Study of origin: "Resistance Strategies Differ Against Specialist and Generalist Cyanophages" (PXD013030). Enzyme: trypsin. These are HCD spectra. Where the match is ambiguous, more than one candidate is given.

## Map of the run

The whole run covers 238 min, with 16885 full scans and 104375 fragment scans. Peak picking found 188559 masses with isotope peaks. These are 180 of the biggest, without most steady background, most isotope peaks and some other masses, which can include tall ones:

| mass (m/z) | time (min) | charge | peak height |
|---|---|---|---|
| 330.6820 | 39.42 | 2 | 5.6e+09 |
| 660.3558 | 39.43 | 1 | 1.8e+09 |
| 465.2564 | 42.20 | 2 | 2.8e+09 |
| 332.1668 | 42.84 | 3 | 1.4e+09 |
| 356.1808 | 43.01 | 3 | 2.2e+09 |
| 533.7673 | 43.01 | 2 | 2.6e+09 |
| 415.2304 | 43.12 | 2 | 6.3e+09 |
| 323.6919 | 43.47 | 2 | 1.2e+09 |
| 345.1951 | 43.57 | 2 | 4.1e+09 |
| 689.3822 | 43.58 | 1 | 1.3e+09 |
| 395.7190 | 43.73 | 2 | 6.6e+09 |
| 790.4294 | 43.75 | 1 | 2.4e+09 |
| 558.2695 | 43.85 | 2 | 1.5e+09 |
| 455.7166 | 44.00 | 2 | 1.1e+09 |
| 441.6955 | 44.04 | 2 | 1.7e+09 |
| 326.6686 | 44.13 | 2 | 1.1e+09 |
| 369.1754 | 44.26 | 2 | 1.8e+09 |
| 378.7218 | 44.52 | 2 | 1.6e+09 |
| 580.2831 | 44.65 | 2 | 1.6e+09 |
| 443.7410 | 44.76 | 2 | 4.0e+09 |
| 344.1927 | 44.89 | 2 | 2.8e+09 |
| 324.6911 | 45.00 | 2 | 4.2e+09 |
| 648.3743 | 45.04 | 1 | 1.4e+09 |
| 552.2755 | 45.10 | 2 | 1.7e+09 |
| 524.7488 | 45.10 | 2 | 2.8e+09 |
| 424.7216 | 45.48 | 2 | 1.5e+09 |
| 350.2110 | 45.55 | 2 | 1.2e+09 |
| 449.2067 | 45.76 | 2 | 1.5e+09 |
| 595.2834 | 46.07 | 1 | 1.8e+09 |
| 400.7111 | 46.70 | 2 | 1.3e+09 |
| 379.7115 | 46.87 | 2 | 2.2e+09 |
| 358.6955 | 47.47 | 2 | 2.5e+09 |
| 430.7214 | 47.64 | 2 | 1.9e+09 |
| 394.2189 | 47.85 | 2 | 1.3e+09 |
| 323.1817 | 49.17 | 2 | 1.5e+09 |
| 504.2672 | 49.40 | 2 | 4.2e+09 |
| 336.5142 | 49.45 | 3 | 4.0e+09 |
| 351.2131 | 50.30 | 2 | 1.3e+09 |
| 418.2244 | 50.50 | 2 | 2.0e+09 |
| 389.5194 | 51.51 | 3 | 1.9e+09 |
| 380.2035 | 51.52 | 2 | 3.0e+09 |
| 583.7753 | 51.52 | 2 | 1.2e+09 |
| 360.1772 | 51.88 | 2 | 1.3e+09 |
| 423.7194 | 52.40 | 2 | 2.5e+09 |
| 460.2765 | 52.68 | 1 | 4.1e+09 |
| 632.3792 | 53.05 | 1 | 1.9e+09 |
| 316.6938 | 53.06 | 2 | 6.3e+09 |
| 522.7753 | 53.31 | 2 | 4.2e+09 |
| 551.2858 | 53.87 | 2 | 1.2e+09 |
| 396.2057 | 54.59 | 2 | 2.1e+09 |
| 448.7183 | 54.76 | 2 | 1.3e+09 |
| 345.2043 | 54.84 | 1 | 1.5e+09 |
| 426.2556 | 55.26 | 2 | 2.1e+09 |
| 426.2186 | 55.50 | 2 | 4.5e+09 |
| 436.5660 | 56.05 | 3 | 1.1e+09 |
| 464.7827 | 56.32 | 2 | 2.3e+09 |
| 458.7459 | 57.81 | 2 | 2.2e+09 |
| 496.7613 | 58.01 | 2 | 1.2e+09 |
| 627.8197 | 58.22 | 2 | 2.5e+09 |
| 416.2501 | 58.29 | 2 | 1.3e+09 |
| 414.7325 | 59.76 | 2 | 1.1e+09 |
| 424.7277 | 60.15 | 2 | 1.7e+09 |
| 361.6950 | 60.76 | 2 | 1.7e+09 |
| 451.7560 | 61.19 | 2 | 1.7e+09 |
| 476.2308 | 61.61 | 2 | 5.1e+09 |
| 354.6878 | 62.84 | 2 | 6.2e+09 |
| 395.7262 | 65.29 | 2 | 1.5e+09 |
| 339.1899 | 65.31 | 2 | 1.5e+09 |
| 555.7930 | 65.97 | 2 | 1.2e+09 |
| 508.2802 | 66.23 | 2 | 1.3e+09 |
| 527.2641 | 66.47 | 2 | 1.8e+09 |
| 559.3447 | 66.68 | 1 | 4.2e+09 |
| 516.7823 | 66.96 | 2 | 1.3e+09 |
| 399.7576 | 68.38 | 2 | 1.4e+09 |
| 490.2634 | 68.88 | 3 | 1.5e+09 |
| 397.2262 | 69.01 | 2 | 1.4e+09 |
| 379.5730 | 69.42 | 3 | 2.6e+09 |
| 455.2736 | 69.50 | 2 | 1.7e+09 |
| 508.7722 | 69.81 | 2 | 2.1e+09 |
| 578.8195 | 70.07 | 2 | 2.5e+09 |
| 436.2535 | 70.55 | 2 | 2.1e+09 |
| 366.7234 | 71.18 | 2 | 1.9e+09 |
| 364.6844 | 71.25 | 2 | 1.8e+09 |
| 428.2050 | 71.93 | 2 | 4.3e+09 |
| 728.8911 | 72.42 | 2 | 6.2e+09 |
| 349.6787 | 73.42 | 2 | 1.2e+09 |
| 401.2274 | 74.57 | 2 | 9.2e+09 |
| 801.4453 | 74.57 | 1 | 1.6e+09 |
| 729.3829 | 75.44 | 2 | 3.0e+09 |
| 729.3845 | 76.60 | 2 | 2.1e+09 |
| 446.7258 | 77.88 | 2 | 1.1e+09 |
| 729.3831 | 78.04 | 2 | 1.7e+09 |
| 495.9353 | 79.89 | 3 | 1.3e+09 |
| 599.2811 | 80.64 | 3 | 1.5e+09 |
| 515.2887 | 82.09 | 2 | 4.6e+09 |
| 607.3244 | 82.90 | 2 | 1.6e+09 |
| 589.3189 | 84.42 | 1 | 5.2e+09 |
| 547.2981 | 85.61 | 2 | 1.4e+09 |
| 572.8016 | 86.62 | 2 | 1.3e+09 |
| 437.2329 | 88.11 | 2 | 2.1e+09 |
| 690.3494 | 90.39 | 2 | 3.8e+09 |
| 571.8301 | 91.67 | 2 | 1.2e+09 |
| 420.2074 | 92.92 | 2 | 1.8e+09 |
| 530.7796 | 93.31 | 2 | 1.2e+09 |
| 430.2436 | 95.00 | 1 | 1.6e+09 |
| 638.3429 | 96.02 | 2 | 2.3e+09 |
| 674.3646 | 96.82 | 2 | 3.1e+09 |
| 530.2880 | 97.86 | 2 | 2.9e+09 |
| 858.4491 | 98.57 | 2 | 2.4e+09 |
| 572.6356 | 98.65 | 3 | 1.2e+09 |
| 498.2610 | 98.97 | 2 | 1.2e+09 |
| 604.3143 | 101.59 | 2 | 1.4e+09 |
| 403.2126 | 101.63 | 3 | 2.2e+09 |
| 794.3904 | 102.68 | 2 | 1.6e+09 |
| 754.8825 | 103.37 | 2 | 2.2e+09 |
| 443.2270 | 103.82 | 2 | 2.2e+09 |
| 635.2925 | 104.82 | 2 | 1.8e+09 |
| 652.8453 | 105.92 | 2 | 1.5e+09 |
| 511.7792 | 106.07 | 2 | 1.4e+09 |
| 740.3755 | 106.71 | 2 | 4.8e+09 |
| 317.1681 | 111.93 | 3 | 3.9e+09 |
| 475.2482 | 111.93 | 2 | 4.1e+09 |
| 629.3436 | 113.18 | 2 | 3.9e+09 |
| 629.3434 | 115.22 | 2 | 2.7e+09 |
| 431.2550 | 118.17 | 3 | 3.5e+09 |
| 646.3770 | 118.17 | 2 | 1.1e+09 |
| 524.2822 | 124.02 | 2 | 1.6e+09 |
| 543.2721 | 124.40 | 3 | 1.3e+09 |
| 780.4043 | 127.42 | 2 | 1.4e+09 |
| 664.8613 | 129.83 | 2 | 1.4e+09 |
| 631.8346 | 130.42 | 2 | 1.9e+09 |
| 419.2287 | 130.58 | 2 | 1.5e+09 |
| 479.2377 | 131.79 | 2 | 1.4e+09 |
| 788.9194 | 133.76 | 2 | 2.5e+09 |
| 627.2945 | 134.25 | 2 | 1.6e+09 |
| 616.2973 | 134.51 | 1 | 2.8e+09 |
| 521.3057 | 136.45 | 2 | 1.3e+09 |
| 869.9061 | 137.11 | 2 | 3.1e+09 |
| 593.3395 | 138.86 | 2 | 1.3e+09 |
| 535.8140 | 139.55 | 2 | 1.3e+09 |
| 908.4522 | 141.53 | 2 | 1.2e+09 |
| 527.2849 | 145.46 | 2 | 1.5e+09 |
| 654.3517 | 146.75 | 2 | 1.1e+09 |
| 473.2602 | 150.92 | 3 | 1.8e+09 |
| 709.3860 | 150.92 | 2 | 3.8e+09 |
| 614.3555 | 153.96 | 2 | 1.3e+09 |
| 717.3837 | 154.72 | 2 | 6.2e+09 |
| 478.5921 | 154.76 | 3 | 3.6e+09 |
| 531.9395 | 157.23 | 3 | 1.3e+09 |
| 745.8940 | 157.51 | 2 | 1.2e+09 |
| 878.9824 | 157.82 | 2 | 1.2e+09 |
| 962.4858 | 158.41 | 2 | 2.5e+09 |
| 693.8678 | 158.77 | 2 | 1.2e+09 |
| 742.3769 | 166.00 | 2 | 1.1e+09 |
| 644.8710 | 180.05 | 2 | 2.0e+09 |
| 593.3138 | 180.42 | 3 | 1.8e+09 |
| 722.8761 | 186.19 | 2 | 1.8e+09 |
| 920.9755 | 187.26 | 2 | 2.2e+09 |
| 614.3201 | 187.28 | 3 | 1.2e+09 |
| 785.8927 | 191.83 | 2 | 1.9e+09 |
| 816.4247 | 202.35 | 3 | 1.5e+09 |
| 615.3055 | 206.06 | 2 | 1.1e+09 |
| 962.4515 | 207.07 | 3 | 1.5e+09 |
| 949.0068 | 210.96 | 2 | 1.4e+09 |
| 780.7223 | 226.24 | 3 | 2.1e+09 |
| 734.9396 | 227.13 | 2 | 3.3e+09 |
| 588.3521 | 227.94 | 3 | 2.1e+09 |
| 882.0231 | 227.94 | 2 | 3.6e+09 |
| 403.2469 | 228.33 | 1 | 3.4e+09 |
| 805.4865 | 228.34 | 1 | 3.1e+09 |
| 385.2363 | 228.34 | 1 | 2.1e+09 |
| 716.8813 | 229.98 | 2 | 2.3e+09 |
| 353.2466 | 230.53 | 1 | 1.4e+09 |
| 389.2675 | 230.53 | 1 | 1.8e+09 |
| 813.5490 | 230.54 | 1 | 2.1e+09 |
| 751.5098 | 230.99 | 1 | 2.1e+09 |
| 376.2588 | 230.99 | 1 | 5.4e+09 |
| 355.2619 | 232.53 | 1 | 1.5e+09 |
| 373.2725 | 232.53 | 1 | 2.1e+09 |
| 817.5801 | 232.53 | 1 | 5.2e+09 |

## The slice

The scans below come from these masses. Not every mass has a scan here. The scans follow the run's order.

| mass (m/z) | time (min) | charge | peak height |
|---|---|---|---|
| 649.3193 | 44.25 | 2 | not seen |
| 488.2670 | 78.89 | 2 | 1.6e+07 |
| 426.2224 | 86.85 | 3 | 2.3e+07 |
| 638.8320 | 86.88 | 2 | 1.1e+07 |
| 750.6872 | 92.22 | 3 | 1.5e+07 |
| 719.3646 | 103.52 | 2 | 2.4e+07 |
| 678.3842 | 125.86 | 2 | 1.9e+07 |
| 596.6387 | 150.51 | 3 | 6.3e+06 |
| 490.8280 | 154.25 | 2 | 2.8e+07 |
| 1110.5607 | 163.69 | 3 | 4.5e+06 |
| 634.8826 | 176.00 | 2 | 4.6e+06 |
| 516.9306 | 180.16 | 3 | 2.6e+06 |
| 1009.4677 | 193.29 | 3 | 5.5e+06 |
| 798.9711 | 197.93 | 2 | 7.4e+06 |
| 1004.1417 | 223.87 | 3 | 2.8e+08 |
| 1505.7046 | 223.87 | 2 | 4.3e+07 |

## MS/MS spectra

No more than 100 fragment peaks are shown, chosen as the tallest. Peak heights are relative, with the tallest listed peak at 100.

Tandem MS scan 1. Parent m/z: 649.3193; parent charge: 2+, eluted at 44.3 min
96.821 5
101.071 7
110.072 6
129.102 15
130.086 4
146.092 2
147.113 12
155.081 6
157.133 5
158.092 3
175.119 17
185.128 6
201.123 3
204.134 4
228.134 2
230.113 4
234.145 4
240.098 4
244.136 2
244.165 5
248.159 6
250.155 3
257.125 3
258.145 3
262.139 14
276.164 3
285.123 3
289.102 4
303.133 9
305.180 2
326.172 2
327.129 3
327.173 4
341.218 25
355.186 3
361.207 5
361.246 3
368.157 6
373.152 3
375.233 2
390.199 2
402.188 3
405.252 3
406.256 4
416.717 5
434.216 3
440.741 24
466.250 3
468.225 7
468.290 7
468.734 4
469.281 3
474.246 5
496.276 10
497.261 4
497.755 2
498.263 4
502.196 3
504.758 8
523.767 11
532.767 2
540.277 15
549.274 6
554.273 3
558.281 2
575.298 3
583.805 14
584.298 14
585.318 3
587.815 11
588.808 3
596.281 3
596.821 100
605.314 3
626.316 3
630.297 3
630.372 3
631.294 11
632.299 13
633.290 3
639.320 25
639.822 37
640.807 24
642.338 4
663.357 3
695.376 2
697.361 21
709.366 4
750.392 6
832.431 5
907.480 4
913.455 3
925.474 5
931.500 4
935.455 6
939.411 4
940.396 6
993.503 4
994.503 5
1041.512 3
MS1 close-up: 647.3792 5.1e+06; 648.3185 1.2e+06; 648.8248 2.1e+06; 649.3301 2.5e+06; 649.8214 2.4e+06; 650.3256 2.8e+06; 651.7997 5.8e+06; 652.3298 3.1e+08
Explained peaks: 101.071 [a1+], 110.072 [H immonium], 129.102 [y1-H2O+], 130.086 [y1-NH3+], 147.113 [y1+], 240.098 [b2-NH3+], 244.165 [y2+], 257.125 [b2+], 341.218 [y3+], 368.157 [b3-NH3+], 469.281 [y4+], 640.807 [precursor-NH3++], 663.357 [y6+], 750.392 [y7+], 913.455 [y8+], 939.411 [b8-H2O+], 940.396 [b8-NH3+], 1041.512 [y9+]
Hits: {"QQQYSGHQPPK": "95%"}

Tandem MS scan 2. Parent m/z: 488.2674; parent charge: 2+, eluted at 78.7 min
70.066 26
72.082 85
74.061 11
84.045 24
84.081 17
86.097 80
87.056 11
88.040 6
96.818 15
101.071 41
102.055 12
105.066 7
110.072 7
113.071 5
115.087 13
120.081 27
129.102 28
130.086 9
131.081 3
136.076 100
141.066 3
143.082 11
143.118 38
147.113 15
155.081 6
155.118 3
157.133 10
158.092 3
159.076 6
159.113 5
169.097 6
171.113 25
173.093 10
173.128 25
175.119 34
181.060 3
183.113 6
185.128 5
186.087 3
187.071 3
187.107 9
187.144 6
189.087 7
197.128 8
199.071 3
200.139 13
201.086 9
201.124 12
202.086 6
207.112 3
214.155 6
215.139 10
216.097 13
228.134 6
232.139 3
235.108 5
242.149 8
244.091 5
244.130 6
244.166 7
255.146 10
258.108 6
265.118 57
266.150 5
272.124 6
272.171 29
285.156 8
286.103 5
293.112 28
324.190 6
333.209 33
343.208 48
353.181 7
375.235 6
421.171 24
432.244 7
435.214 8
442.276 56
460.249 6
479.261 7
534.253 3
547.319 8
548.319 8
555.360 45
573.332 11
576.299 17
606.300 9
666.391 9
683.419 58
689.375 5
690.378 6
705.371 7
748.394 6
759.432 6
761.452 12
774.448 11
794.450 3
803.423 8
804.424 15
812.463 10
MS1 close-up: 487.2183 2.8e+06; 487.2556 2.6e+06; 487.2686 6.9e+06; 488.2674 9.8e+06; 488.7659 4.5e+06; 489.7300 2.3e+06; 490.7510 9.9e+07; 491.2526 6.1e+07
Explained peaks: 70.066 [P immonium], 72.082 [V immonium], 84.045 [E-H2O immonium], 86.097 [L/I immonium], 101.071 [Q immonium], 102.055 [E immonium], 136.076 [Y immonium], 143.118 [int VA-CO], 158.092 [y1-NH3+], 169.097 [int AP], 171.113 [int VA], 175.119 [y1+], 214.155 [int QL-CO], 242.149 [int QL], 255.146 [y2-NH3+], 258.108 [int EQ], 265.118 [a2+], 272.171 [y2+], 293.112 [b2+], 343.208 [y3+], 421.171 [b3+], 442.276 [y4+], 479.261 [precursor-H2O++], 534.253 [b4+], 555.360 [y5+], 666.391 [y6-NH3+], 683.419 [y6+], 794.450 [y7-H2O+], 812.463 [y7+]
Hits: {"YEQLVAPR": "99%"}

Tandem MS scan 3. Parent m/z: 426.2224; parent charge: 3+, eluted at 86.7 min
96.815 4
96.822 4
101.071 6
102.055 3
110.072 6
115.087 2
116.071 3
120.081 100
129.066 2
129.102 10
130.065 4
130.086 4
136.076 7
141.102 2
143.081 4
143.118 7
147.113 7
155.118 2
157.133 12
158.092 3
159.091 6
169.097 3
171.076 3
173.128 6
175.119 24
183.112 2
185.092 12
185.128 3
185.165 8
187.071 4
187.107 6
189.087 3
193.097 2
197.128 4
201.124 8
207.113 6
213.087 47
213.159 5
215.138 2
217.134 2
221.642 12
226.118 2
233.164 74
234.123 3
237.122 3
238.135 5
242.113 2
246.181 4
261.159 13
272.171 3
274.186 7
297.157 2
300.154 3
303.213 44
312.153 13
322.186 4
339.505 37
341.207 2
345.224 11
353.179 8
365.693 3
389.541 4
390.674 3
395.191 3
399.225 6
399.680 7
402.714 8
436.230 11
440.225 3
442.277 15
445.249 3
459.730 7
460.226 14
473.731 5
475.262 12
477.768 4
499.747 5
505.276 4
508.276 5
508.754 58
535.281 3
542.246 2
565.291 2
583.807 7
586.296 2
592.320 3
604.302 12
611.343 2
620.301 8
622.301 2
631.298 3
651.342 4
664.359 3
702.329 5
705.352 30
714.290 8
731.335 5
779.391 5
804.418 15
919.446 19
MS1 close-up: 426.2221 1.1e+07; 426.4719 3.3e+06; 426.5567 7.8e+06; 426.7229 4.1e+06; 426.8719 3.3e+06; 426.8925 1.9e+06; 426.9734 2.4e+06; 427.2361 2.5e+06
Explained peaks: 102.055 [E immonium], 120.081 [F immonium], 158.092 [y1-NH3+], 173.128 [int VT-CO], 175.119 [y1+], 183.112 [int VT-H2O], 185.092 [int PD-CO], 187.071 [int EG], 201.124 [int VT], 213.087 [int PD], 233.164 [a2+], 238.135 [y4++], 261.159 [b2+], 303.213 [y2+], 312.153 [int PDV], 339.505 [y9+++], 353.179 [y6++], 402.714 [y7++], 460.226 [y8++], 475.262 [y4+], 499.747 [y9-H2O++], 508.754 [y9++], 542.246 [int PDVTE], 565.291 [y10++], 586.296 [y5-H2O+], 604.302 [y5+], 705.352 [y6+], 804.418 [y7+], 919.446 [y8+]
Hits: {"FLPDVTEGDKR": "99%"}

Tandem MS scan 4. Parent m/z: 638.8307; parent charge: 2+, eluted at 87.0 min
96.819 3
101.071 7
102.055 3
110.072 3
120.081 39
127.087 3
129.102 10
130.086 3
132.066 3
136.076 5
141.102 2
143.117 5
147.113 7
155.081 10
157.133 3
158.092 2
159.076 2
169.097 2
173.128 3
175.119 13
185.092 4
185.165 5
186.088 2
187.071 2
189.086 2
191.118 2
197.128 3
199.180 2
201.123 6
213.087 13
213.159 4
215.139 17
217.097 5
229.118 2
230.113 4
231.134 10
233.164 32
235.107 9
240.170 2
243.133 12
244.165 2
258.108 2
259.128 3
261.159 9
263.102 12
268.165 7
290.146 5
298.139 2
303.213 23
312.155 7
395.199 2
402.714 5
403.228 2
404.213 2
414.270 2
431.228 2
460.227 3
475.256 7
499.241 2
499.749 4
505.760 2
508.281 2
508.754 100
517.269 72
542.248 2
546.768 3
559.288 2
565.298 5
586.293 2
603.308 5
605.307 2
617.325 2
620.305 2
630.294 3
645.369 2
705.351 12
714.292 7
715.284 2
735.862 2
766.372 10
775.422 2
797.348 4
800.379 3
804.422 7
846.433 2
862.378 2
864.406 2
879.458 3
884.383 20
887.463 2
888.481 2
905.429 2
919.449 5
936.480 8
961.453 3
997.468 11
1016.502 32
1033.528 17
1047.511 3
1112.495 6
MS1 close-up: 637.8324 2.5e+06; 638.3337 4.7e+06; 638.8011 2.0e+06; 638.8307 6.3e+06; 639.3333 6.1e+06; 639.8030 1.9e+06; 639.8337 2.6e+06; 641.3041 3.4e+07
The same neutral mass as scan 3, at another charge and at about the same time. Shared peaks include scan 3's y2+, y6+, y7+, y7++, y8+, y8++, y9++ and y10++.
Explained peaks: 102.055 [E immonium], 120.081 [F immonium], 158.092 [y1-NH3+], 159.076 [int EG-CO], 173.128 [int VT-CO], 175.119 [y1+], 185.092 [int PD-CO], 187.071 [int EG], 201.123 [int VT], 213.087 [int PD], 233.164 [a2+], 261.159 [b2+], 303.213 [y2+], 312.155 [int PDV], 402.714 [y7++], 460.227 [y8++], 499.749 [y9-H2O++], 508.754 [y9++], 542.248 [int PDVTE], 565.298 [y10++], 586.293 [y5-H2O+], 705.351 [y6+], 804.422 [y7+], 919.449 [y8+], 1016.502 [y9+]
Hits: {"FLPDVTEGDKR": "99%"}

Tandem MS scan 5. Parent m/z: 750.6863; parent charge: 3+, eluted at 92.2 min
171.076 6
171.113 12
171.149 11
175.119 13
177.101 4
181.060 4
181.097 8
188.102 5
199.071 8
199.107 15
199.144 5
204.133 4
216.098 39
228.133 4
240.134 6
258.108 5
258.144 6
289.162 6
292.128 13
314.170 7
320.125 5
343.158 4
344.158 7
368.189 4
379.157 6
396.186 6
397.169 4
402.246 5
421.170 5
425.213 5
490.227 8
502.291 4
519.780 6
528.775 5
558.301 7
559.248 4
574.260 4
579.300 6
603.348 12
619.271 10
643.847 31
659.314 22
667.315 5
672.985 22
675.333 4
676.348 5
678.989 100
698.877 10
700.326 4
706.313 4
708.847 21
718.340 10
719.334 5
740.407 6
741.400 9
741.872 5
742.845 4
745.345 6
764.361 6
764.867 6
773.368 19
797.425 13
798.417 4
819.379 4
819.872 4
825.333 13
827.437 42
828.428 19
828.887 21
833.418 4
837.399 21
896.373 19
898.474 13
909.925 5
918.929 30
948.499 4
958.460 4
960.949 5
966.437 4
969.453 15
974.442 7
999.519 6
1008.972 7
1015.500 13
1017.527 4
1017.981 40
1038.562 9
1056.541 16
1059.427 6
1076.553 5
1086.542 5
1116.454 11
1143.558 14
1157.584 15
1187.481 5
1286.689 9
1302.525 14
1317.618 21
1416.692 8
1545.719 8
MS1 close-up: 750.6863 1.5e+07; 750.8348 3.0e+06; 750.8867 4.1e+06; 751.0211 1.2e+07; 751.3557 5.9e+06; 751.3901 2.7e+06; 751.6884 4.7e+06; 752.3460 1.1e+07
Explained peaks: 171.113 [int PT-CO], 171.149 [int VV-CO], 175.119 [y1+], 181.097 [int PT-H2O], 188.102 [a2+], 199.071 [b2-NH3+], 199.107 [int PT], 199.144 [int VV], 216.098 [b2+], 258.108 [int QE], 292.128 [int YQ], 396.186 [b4-H2O+], 397.169 [b4-NH3+], 421.170 [int YQE], 490.227 [int PTYQ], 528.775 [y10++], 559.248 [b5-H2O+], 579.300 [y11++], 603.348 [y5+], 619.271 [int PTYQE], 659.314 [y12++], 678.989 [y18+++], 708.847 [y13++], 718.340 [int PTYQEV], 740.407 [y6+], 764.361 [y14-H2O++], 764.867 [y14-H2O++ iso1], 773.368 [y14++], 797.425 [y7+], 828.887 [y15-NH3++], 837.399 [y15++], 898.474 [y8+], 909.925 [y16-H2O++], 918.929 [y16++], 960.949 [y17-NH3++], 969.453 [y17++], 999.519 [y9+], 1008.972 [y18-H2O++], 1017.981 [y18++], 1056.541 [y10+], 1157.584 [y11+], 1317.618 [y12+], 1416.692 [y13+], 1545.719 [y14+]
Hits: {"TNPTYQEVC[Carbamidomethyl]TGTTGHTEVVR": "99%"}

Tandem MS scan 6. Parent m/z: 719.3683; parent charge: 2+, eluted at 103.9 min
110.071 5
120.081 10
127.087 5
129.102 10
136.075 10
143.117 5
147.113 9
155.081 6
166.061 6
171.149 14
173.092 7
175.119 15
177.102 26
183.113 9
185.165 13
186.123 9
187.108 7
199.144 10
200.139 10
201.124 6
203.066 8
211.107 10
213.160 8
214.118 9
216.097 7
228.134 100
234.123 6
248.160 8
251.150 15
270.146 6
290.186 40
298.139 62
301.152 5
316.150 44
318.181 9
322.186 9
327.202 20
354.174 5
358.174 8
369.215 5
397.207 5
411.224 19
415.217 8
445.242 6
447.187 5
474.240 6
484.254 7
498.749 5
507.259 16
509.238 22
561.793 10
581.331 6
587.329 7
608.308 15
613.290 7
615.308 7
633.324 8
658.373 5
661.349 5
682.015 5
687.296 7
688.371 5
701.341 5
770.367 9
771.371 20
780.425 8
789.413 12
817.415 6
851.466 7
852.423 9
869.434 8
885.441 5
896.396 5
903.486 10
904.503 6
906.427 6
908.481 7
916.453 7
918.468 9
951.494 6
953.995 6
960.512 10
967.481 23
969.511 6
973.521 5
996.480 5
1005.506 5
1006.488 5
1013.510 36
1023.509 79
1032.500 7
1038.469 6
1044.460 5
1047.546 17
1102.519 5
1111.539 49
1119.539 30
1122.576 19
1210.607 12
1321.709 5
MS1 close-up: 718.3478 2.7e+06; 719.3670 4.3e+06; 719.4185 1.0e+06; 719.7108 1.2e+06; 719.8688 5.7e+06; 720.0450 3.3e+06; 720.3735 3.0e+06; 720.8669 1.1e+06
Explained peaks: 129.102 [y1-H2O+], 136.075 [Y immonium], 147.113 [y1+], 200.139 [a2+], 211.107 [b2-NH3+], 214.118 [int VGG], 228.134 [b2+], 248.160 [y2+], 301.152 [int NVS], 327.202 [b3+], 358.174 [int NVSG], 397.207 [b4-NH3+], 445.242 [y5-CH4SO+], 484.254 [y9++], 509.238 [y5+], 608.308 [y6+], 771.371 [y7+], 852.423 [y8-H2O+], 903.486 [y9-CH4SO+], 960.512 [y10-CH4SO+], 967.481 [y9+], 969.511 [b10-NH3+], 1047.546 [y11-CH4SO+], 1111.539 [y11+], 1210.607 [y12+]
Hits: {"INVSGPVYVGGM[Oxidation]TK": "90%"}

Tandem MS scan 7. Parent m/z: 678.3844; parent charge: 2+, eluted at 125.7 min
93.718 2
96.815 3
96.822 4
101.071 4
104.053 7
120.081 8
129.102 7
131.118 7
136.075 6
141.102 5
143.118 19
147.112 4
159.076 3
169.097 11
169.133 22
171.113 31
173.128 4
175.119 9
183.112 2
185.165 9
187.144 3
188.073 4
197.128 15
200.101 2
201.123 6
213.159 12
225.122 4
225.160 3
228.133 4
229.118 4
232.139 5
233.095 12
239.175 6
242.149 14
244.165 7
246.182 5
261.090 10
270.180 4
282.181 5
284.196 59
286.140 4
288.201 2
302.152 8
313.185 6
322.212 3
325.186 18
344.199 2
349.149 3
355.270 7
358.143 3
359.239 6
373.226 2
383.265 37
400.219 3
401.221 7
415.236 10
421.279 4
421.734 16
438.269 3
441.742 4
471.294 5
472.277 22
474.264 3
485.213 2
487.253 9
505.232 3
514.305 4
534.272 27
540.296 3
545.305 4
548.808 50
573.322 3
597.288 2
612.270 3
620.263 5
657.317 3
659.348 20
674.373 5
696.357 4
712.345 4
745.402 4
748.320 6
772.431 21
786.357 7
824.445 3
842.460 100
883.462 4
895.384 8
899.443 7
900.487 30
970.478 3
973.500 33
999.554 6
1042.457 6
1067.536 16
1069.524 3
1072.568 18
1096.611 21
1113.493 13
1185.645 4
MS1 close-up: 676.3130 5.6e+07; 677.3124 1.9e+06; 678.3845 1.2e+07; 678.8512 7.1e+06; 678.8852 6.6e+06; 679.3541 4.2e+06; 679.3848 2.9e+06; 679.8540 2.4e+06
Explained peaks: 104.053 [M immonium], 129.102 [y1-H2O+], 143.118 [a2+], 147.112 [y1+], 171.113 [b2+], 246.182 [y2+], 284.196 [b3+], 344.199 [int IVM], 355.270 [a4+], 383.265 [b4+], 421.734 [y8++], 472.277 [y4+], 487.253 [y9++], 514.305 [b5+], 573.322 [y5+], 597.288 [int PATTPE], 674.373 [y6+], 745.402 [y7+], 824.445 [y8-H2O+], 842.460 [y8+], 973.500 [y9+], 1072.568 [y10+], 1185.645 [y11+]
Hits: {"AVIVMPATTPEVK": "99%"}
Further peaks fit a co-eluting peptide: LQAFFQDASDGR (2+), giving 175.119 [y1+], 232.139 [y2+], 242.149 [b2+], 313.185 [b3+], 505.232 [y5+], 620.263 [y6+], 748.320 [y7+], 895.384 [y8+], 1042.457 [y9+], 1113.493 [y10+]

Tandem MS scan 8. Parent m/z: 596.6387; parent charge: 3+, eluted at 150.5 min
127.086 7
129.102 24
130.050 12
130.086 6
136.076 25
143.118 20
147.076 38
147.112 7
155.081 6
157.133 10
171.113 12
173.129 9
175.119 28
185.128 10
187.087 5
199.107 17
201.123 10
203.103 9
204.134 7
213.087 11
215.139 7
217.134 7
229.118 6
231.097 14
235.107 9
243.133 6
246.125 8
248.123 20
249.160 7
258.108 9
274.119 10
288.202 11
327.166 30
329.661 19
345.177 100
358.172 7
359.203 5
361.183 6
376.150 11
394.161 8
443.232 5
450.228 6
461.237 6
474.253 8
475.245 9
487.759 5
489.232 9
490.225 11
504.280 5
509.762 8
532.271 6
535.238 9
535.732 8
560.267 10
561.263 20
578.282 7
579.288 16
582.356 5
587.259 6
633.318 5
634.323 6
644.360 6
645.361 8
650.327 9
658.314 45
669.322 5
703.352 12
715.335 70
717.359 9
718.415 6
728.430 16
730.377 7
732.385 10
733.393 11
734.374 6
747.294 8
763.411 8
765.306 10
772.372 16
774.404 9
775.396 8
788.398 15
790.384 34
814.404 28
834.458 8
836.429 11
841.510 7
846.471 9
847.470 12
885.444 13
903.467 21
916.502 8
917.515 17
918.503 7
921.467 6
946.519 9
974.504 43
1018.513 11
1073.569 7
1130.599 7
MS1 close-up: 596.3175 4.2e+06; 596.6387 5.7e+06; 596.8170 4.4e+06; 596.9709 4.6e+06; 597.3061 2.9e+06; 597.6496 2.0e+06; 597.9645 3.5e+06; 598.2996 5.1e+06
Explained peaks: 175.119 [y1+], 229.118 [b4-H2O++], 329.661 [y6++], 358.172 [y7++], 361.183 [y3+], 475.245 [b4+], 487.759 [b9++], 490.225 [y4+], 561.263 [y5+], 658.314 [y6+], 703.352 [b6+], 715.335 [y7+], 772.372 [b7-H2O+], 790.384 [b7+], 814.404 [y8+], 885.444 [y9+], 903.467 [b8+], 974.504 [b9+], 1073.569 [b10+], 1130.599 [b11+]
Hits: {"RGFNIDSLAVGPAEADR": "99%"}

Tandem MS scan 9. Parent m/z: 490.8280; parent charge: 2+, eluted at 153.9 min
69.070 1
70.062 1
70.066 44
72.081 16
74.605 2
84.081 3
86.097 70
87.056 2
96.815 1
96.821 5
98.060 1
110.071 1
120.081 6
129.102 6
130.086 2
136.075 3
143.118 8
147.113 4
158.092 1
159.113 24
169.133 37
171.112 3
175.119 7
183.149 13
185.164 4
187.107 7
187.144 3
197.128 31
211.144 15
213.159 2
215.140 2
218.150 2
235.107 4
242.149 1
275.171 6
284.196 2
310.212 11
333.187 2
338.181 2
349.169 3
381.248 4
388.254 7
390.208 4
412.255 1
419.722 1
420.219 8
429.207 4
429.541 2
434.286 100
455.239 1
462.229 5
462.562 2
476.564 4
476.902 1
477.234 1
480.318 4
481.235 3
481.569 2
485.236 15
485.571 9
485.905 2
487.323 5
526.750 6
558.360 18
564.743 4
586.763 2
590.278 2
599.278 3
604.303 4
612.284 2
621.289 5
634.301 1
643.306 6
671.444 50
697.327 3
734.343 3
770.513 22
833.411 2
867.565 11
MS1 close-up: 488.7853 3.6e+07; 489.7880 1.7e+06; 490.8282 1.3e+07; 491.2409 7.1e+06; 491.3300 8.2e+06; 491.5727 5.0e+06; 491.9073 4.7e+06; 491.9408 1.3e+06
Explained peaks: 70.066 [P immonium], 72.081 [V immonium], 84.081 [K-NH3 immonium], 86.097 [L/I immonium], 129.102 [y1-H2O+], 130.086 [y1-NH3+], 143.118 [int AV-CO], 147.113 [y1+], 169.133 [int PV-CO], 171.112 [int AV], 183.149 [a2+], 185.164 [int VL-CO], 197.128 [int PV], 211.144 [b2+], 213.159 [int VL], 218.150 [y2+], 242.149 [int IGA], 275.171 [y3+], 284.196 [int VLA], 310.212 [b3+], 381.248 [int PVLA], 388.254 [y4+], 434.286 [y9++], 480.318 [int PVLAV], 487.323 [y5+], 558.360 [y6+], 671.444 [y7+], 770.513 [y8+], 867.565 [y9+]
Hits: {"IPVLAVIGAK": "99%"}

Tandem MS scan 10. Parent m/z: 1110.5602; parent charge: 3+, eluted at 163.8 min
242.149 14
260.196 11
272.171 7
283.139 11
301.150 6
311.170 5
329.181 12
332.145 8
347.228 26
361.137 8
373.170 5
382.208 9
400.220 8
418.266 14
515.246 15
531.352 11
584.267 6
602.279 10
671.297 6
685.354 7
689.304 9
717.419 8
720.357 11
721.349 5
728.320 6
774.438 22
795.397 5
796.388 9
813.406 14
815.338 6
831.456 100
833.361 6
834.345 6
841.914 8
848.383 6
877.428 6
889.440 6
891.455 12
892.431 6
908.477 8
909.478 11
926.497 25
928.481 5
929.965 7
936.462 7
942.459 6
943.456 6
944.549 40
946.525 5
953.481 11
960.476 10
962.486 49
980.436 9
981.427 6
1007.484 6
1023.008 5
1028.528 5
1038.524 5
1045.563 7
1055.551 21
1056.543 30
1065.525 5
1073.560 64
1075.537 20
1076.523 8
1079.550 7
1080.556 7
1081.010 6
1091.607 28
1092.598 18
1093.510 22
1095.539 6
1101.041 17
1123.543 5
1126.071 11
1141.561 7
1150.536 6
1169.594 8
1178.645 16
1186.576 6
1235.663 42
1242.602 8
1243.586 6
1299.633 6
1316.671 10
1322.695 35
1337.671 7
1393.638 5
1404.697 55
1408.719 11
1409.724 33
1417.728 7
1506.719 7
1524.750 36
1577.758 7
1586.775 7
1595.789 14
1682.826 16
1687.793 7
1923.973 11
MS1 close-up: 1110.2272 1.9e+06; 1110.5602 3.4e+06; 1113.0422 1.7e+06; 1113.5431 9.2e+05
Explained peaks: 260.196 [y2+], 418.266 [y4+], 531.352 [y5+], 774.438 [y7+], 1023.008 [y18++], 1079.550 [y19++], 1186.576 [b21++], 1417.728 [y13+]
Hits: {"ELAELGEQQSSLNAQWQSEK[Carboxymethyl]GAIDQLSALK": "35%", "ELAVEDRLTVPEGFQSQLLAAWGDRLGDSR selected as M+1": "5%"}

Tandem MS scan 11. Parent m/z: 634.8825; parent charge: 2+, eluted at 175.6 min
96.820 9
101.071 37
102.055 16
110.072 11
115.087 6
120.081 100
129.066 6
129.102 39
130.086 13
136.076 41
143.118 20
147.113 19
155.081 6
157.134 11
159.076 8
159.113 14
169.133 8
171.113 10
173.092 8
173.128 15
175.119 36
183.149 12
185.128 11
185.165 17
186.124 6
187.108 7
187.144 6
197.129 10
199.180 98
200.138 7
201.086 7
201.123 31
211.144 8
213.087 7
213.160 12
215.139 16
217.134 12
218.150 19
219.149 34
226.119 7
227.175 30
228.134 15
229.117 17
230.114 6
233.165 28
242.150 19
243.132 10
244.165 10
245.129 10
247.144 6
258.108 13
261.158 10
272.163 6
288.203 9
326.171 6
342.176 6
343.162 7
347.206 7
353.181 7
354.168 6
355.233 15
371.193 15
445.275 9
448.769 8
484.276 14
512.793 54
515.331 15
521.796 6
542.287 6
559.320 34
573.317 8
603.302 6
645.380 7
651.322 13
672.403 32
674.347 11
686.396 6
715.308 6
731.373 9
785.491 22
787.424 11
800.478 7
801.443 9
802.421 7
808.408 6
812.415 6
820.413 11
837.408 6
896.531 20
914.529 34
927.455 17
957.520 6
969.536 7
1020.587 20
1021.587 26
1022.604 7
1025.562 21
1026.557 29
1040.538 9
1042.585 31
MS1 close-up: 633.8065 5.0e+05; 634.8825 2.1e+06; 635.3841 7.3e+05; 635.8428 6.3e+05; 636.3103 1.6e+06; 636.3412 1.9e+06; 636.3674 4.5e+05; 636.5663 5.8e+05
Explained peaks: 101.071 [Q immonium], 102.055 [E immonium], 129.102 [y1-H2O+], 130.086 [y1-NH3+], 147.113 [y1+], 199.180 [a2+], 200.138 [y2-H2O+], 201.123 [y2-NH3+], 218.150 [y2+], 227.175 [b2+], 342.176 [int INN], 353.181 [int IQE-H2O], 355.233 [b3+], 371.193 [int IQE], 445.275 [y4+], 484.276 [b4+], 512.793 [y9-H2O++], 521.796 [y9++], 542.287 [y5-NH3+], 559.320 [y5+], 672.403 [y6+], 785.491 [y7+], 914.529 [y8+], 1025.562 [y9-NH3+], 1042.585 [y9+]
Hits: {"LIQELINNIAK": "99%"}

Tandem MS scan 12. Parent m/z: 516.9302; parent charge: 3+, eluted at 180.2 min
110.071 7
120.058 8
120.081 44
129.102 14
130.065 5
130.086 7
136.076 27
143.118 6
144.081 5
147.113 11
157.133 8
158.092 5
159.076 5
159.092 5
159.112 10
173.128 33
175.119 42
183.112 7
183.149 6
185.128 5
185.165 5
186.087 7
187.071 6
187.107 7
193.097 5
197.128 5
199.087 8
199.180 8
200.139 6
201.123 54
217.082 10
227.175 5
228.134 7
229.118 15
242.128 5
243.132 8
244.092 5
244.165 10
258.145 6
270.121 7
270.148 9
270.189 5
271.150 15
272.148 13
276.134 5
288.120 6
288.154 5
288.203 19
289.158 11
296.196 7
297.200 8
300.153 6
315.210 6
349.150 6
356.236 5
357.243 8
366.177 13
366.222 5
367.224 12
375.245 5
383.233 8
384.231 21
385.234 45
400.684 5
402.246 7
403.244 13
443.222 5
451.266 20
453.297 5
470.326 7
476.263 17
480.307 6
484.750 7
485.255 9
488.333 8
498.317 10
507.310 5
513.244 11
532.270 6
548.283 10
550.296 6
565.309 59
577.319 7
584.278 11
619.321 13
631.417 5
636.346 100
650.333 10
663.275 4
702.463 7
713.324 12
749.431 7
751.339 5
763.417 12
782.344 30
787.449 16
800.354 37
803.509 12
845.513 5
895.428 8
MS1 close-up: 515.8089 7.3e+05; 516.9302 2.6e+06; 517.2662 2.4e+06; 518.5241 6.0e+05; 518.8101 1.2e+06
Explained peaks: 110.071 [H immonium], 120.081 [F immonium], 136.076 [Y immonium], 157.133 [int IA-CO], 158.092 [y1-NH3+], 175.119 [y1+], 185.128 [int IA], 186.087 [int AN], 201.123 [a2+], 217.082 [int ES], 229.118 [b2+], 288.120 [int AES], 288.203 [y2+], 349.150 [int ANY], 366.177 [b3+], 400.684 [b7++], 451.266 [y3+], 513.244 [b4+], 548.283 [y4-NH3+], 565.309 [y4+], 584.278 [b5+], 619.321 [y5-NH3+], 636.346 [y5+], 713.324 [b6+], 749.431 [y6+], 782.344 [b7-H2O+], 800.354 [b7+], 895.428 [b8-H2O+]
Hits: {"LDHFAESIANYLR": "99%"}

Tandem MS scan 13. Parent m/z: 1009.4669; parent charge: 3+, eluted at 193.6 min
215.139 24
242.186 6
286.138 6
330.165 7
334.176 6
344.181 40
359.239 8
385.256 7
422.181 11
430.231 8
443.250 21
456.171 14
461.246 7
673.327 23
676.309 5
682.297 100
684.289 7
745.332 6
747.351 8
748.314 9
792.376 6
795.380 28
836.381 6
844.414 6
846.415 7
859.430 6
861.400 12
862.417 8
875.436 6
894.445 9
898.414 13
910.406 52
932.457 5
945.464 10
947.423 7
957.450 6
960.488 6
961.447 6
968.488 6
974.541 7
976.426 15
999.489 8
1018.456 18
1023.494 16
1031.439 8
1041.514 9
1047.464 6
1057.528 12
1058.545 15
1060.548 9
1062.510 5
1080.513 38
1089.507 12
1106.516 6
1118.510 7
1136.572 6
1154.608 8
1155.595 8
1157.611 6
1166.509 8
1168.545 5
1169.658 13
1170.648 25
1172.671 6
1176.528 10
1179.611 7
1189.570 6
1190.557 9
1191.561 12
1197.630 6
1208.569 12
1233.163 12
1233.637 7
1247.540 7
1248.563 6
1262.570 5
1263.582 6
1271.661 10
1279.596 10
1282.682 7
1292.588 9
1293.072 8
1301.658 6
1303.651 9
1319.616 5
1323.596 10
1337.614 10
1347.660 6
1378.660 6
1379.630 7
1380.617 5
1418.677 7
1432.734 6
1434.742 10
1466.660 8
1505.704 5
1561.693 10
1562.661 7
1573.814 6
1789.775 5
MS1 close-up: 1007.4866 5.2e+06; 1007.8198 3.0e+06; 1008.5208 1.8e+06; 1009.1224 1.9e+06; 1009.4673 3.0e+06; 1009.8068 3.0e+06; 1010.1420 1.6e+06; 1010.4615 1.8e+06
Explained peaks: 215.139 [b2+], 286.138 [int GID], 344.181 [b3+], 422.181 [y3+], 443.250 [b4+], 682.297 [y5+], 748.314 [int P[Oxidation]DDQYI], 795.380 [y6+], 910.406 [y7+], 1023.494 [y8+], 1062.510 [y9-H2O+], 1080.513 [y9+], 1190.557 [b10+], 1191.561 [b10+ iso1], 1208.569 [y10+], 1292.588 [y22++], 1303.651 [b11+], 1337.614 [y11+], 1418.677 [b12+], 1466.660 [y12+]
Hits: {"TIEVP[Oxidation]DDQYILDAAEEQGIDLPYSC[Carbamidomethyl]R": "25%"}

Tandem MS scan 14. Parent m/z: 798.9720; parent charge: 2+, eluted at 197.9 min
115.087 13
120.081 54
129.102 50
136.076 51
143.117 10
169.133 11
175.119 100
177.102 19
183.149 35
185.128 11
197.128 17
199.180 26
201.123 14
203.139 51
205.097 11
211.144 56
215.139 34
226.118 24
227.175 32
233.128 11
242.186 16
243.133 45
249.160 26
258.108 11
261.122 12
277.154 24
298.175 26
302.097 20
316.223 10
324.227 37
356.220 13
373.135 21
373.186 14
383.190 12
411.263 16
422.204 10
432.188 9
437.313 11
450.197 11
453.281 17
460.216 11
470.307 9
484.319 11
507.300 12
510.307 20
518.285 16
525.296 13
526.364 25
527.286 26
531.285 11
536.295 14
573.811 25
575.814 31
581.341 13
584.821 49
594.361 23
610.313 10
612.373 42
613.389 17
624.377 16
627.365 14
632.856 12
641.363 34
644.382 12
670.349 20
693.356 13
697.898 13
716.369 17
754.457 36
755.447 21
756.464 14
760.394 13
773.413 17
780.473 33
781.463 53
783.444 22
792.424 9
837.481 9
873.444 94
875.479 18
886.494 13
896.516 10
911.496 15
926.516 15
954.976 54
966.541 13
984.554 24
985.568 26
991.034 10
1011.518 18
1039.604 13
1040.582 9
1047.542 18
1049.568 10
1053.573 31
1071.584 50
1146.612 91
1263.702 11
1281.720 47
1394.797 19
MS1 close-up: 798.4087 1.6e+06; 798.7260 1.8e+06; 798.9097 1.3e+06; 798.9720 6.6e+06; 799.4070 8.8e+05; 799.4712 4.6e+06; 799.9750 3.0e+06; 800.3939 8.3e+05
Explained peaks: 120.081 [F immonium], 185.128 [y2-H2O+], 203.139 [y2+], 215.139 [a2+], 243.133 [b2+], 298.175 [int SPL], 316.223 [y3+], 324.227 [int PLI], 356.220 [b3+], 373.186 [int PQF], 411.263 [int SPLI], 437.313 [int PLIL], 460.216 [int PQFS], 484.319 [b4+], 526.364 [y5+], 527.286 [b9-H2O++], 536.295 [b9++], 575.814 [b10-H2O++], 584.821 [b10++], 594.361 [b5-H2O+], 612.373 [b5+], 613.389 [y6+], 632.856 [b11-NH3++], 641.363 [b11++], 697.898 [b12++], 754.457 [b13++], 837.481 [b7+], 966.541 [b8-H2O+], 984.554 [b8+], 985.568 [y9+], 1053.573 [b9-H2O+], 1071.584 [b9+], 1263.702 [b11-H2O+], 1281.720 [b11+], 1394.797 [b12+]
Hits: {"ELLKQPQFSPLILA": "99%"}

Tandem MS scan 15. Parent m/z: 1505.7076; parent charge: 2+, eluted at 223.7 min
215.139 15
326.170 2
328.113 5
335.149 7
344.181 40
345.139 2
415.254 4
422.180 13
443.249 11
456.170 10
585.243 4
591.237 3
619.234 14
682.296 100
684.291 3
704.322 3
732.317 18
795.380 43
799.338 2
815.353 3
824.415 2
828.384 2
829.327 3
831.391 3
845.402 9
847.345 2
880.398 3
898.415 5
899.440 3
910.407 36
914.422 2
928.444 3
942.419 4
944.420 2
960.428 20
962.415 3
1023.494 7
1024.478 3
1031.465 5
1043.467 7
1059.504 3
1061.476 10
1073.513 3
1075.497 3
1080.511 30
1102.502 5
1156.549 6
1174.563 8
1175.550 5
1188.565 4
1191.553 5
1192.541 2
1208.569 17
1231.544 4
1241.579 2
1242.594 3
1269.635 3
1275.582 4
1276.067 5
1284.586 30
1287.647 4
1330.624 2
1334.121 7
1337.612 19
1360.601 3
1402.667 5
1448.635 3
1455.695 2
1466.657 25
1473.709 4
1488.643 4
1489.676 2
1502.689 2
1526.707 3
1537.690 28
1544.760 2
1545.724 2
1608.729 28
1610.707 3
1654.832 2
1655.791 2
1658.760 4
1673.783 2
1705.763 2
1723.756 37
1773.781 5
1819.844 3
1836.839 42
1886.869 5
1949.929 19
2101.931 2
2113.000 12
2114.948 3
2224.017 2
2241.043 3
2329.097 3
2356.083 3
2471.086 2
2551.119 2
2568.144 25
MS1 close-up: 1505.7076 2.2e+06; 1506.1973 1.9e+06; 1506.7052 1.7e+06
Explained peaks: 215.139 [b2+], 326.170 [b3-H2O+], 328.113 [int PDD], 335.149 [y2+], 344.181 [b3+], 415.254 [a4+], 422.180 [y3+], 443.249 [b4+], 456.170 [int PDDQ], 585.243 [y4+], 619.234 [int PDDQY], 682.296 [y5+], 732.317 [int PDDQYI], 795.380 [y6+], 880.398 [b8-H2O+], 898.415 [b8+], 910.407 [y7+], 1023.494 [y8+], 1043.467 [b9-H2O+], 1061.476 [b9+], 1080.511 [y9+], 1156.549 [b10-H2O+], 1174.563 [b10+], 1191.553 [y10-NH3+], 1208.569 [y10+], 1269.635 [b11-H2O+], 1275.582 [y22-H2O++], 1276.067 [y22-NH3++], 1284.586 [y22++], 1287.647 [b11+], 1334.121 [y23++], 1337.612 [y11+], 1402.667 [b12+], 1448.635 [y12-H2O+], 1455.695 [b13-H2O+], 1466.657 [y12+], 1473.709 [b13+], 1537.690 [y13+], 1608.729 [y14+], 1655.791 [b15-H2O+], 1673.783 [b15+], 1723.756 [y15+], 1836.839 [y16+], 1949.929 [y17+], 2113.000 [y18+], 2224.017 [y19-NH3+], 2241.043 [y19+], 2329.097 [b21+], 2356.083 [y20+], 2471.086 [y21+], 2551.119 [y22-NH3+], 2568.144 [y22+]
Hits: {"TIEVPDDQYILDAAEEQGIDLPYSC[Carbamidomethyl]R": "99%"}

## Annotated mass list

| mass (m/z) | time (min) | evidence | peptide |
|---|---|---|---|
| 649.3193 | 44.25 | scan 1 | QQQYSGHQPPK |
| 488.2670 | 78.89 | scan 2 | YEQLVAPR |
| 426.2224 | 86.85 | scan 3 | FLPDVTEGDKR |
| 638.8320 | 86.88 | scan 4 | FLPDVTEGDKR |
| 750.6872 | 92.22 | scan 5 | TNPTYQEVC[Carbamidomethyl]TGTTGHTEVVR |
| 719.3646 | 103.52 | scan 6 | INVSGPVYVGGM[Oxidation]TK |
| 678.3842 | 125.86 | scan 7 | AVIVMPATTPEVK |
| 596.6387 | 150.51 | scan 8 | RGFNIDSLAVGPAEADR |
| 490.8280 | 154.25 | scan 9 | IPVLAVIGAK |
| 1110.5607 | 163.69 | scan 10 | ELAELGEQQSSLNAQWQSEK[Carboxymethyl]GAIDQLSALK (only a guess) |
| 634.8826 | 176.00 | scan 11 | LIQELINNIAK |
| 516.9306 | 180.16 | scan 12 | LDHFAESIANYLR |
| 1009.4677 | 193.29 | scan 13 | TIEVP[Oxidation]DDQYILDAAEEQGIDLPYSC[Carbamidomethyl]R (only a guess) |
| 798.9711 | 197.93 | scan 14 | ELLKQPQFSPLILA |
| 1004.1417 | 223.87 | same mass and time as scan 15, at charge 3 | TIEVPDDQYILDAAEEQGIDLPYSC[Carbamidomethyl]R |
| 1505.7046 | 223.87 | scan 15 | TIEVPDDQYILDAAEEQGIDLPYSC[Carbamidomethyl]R |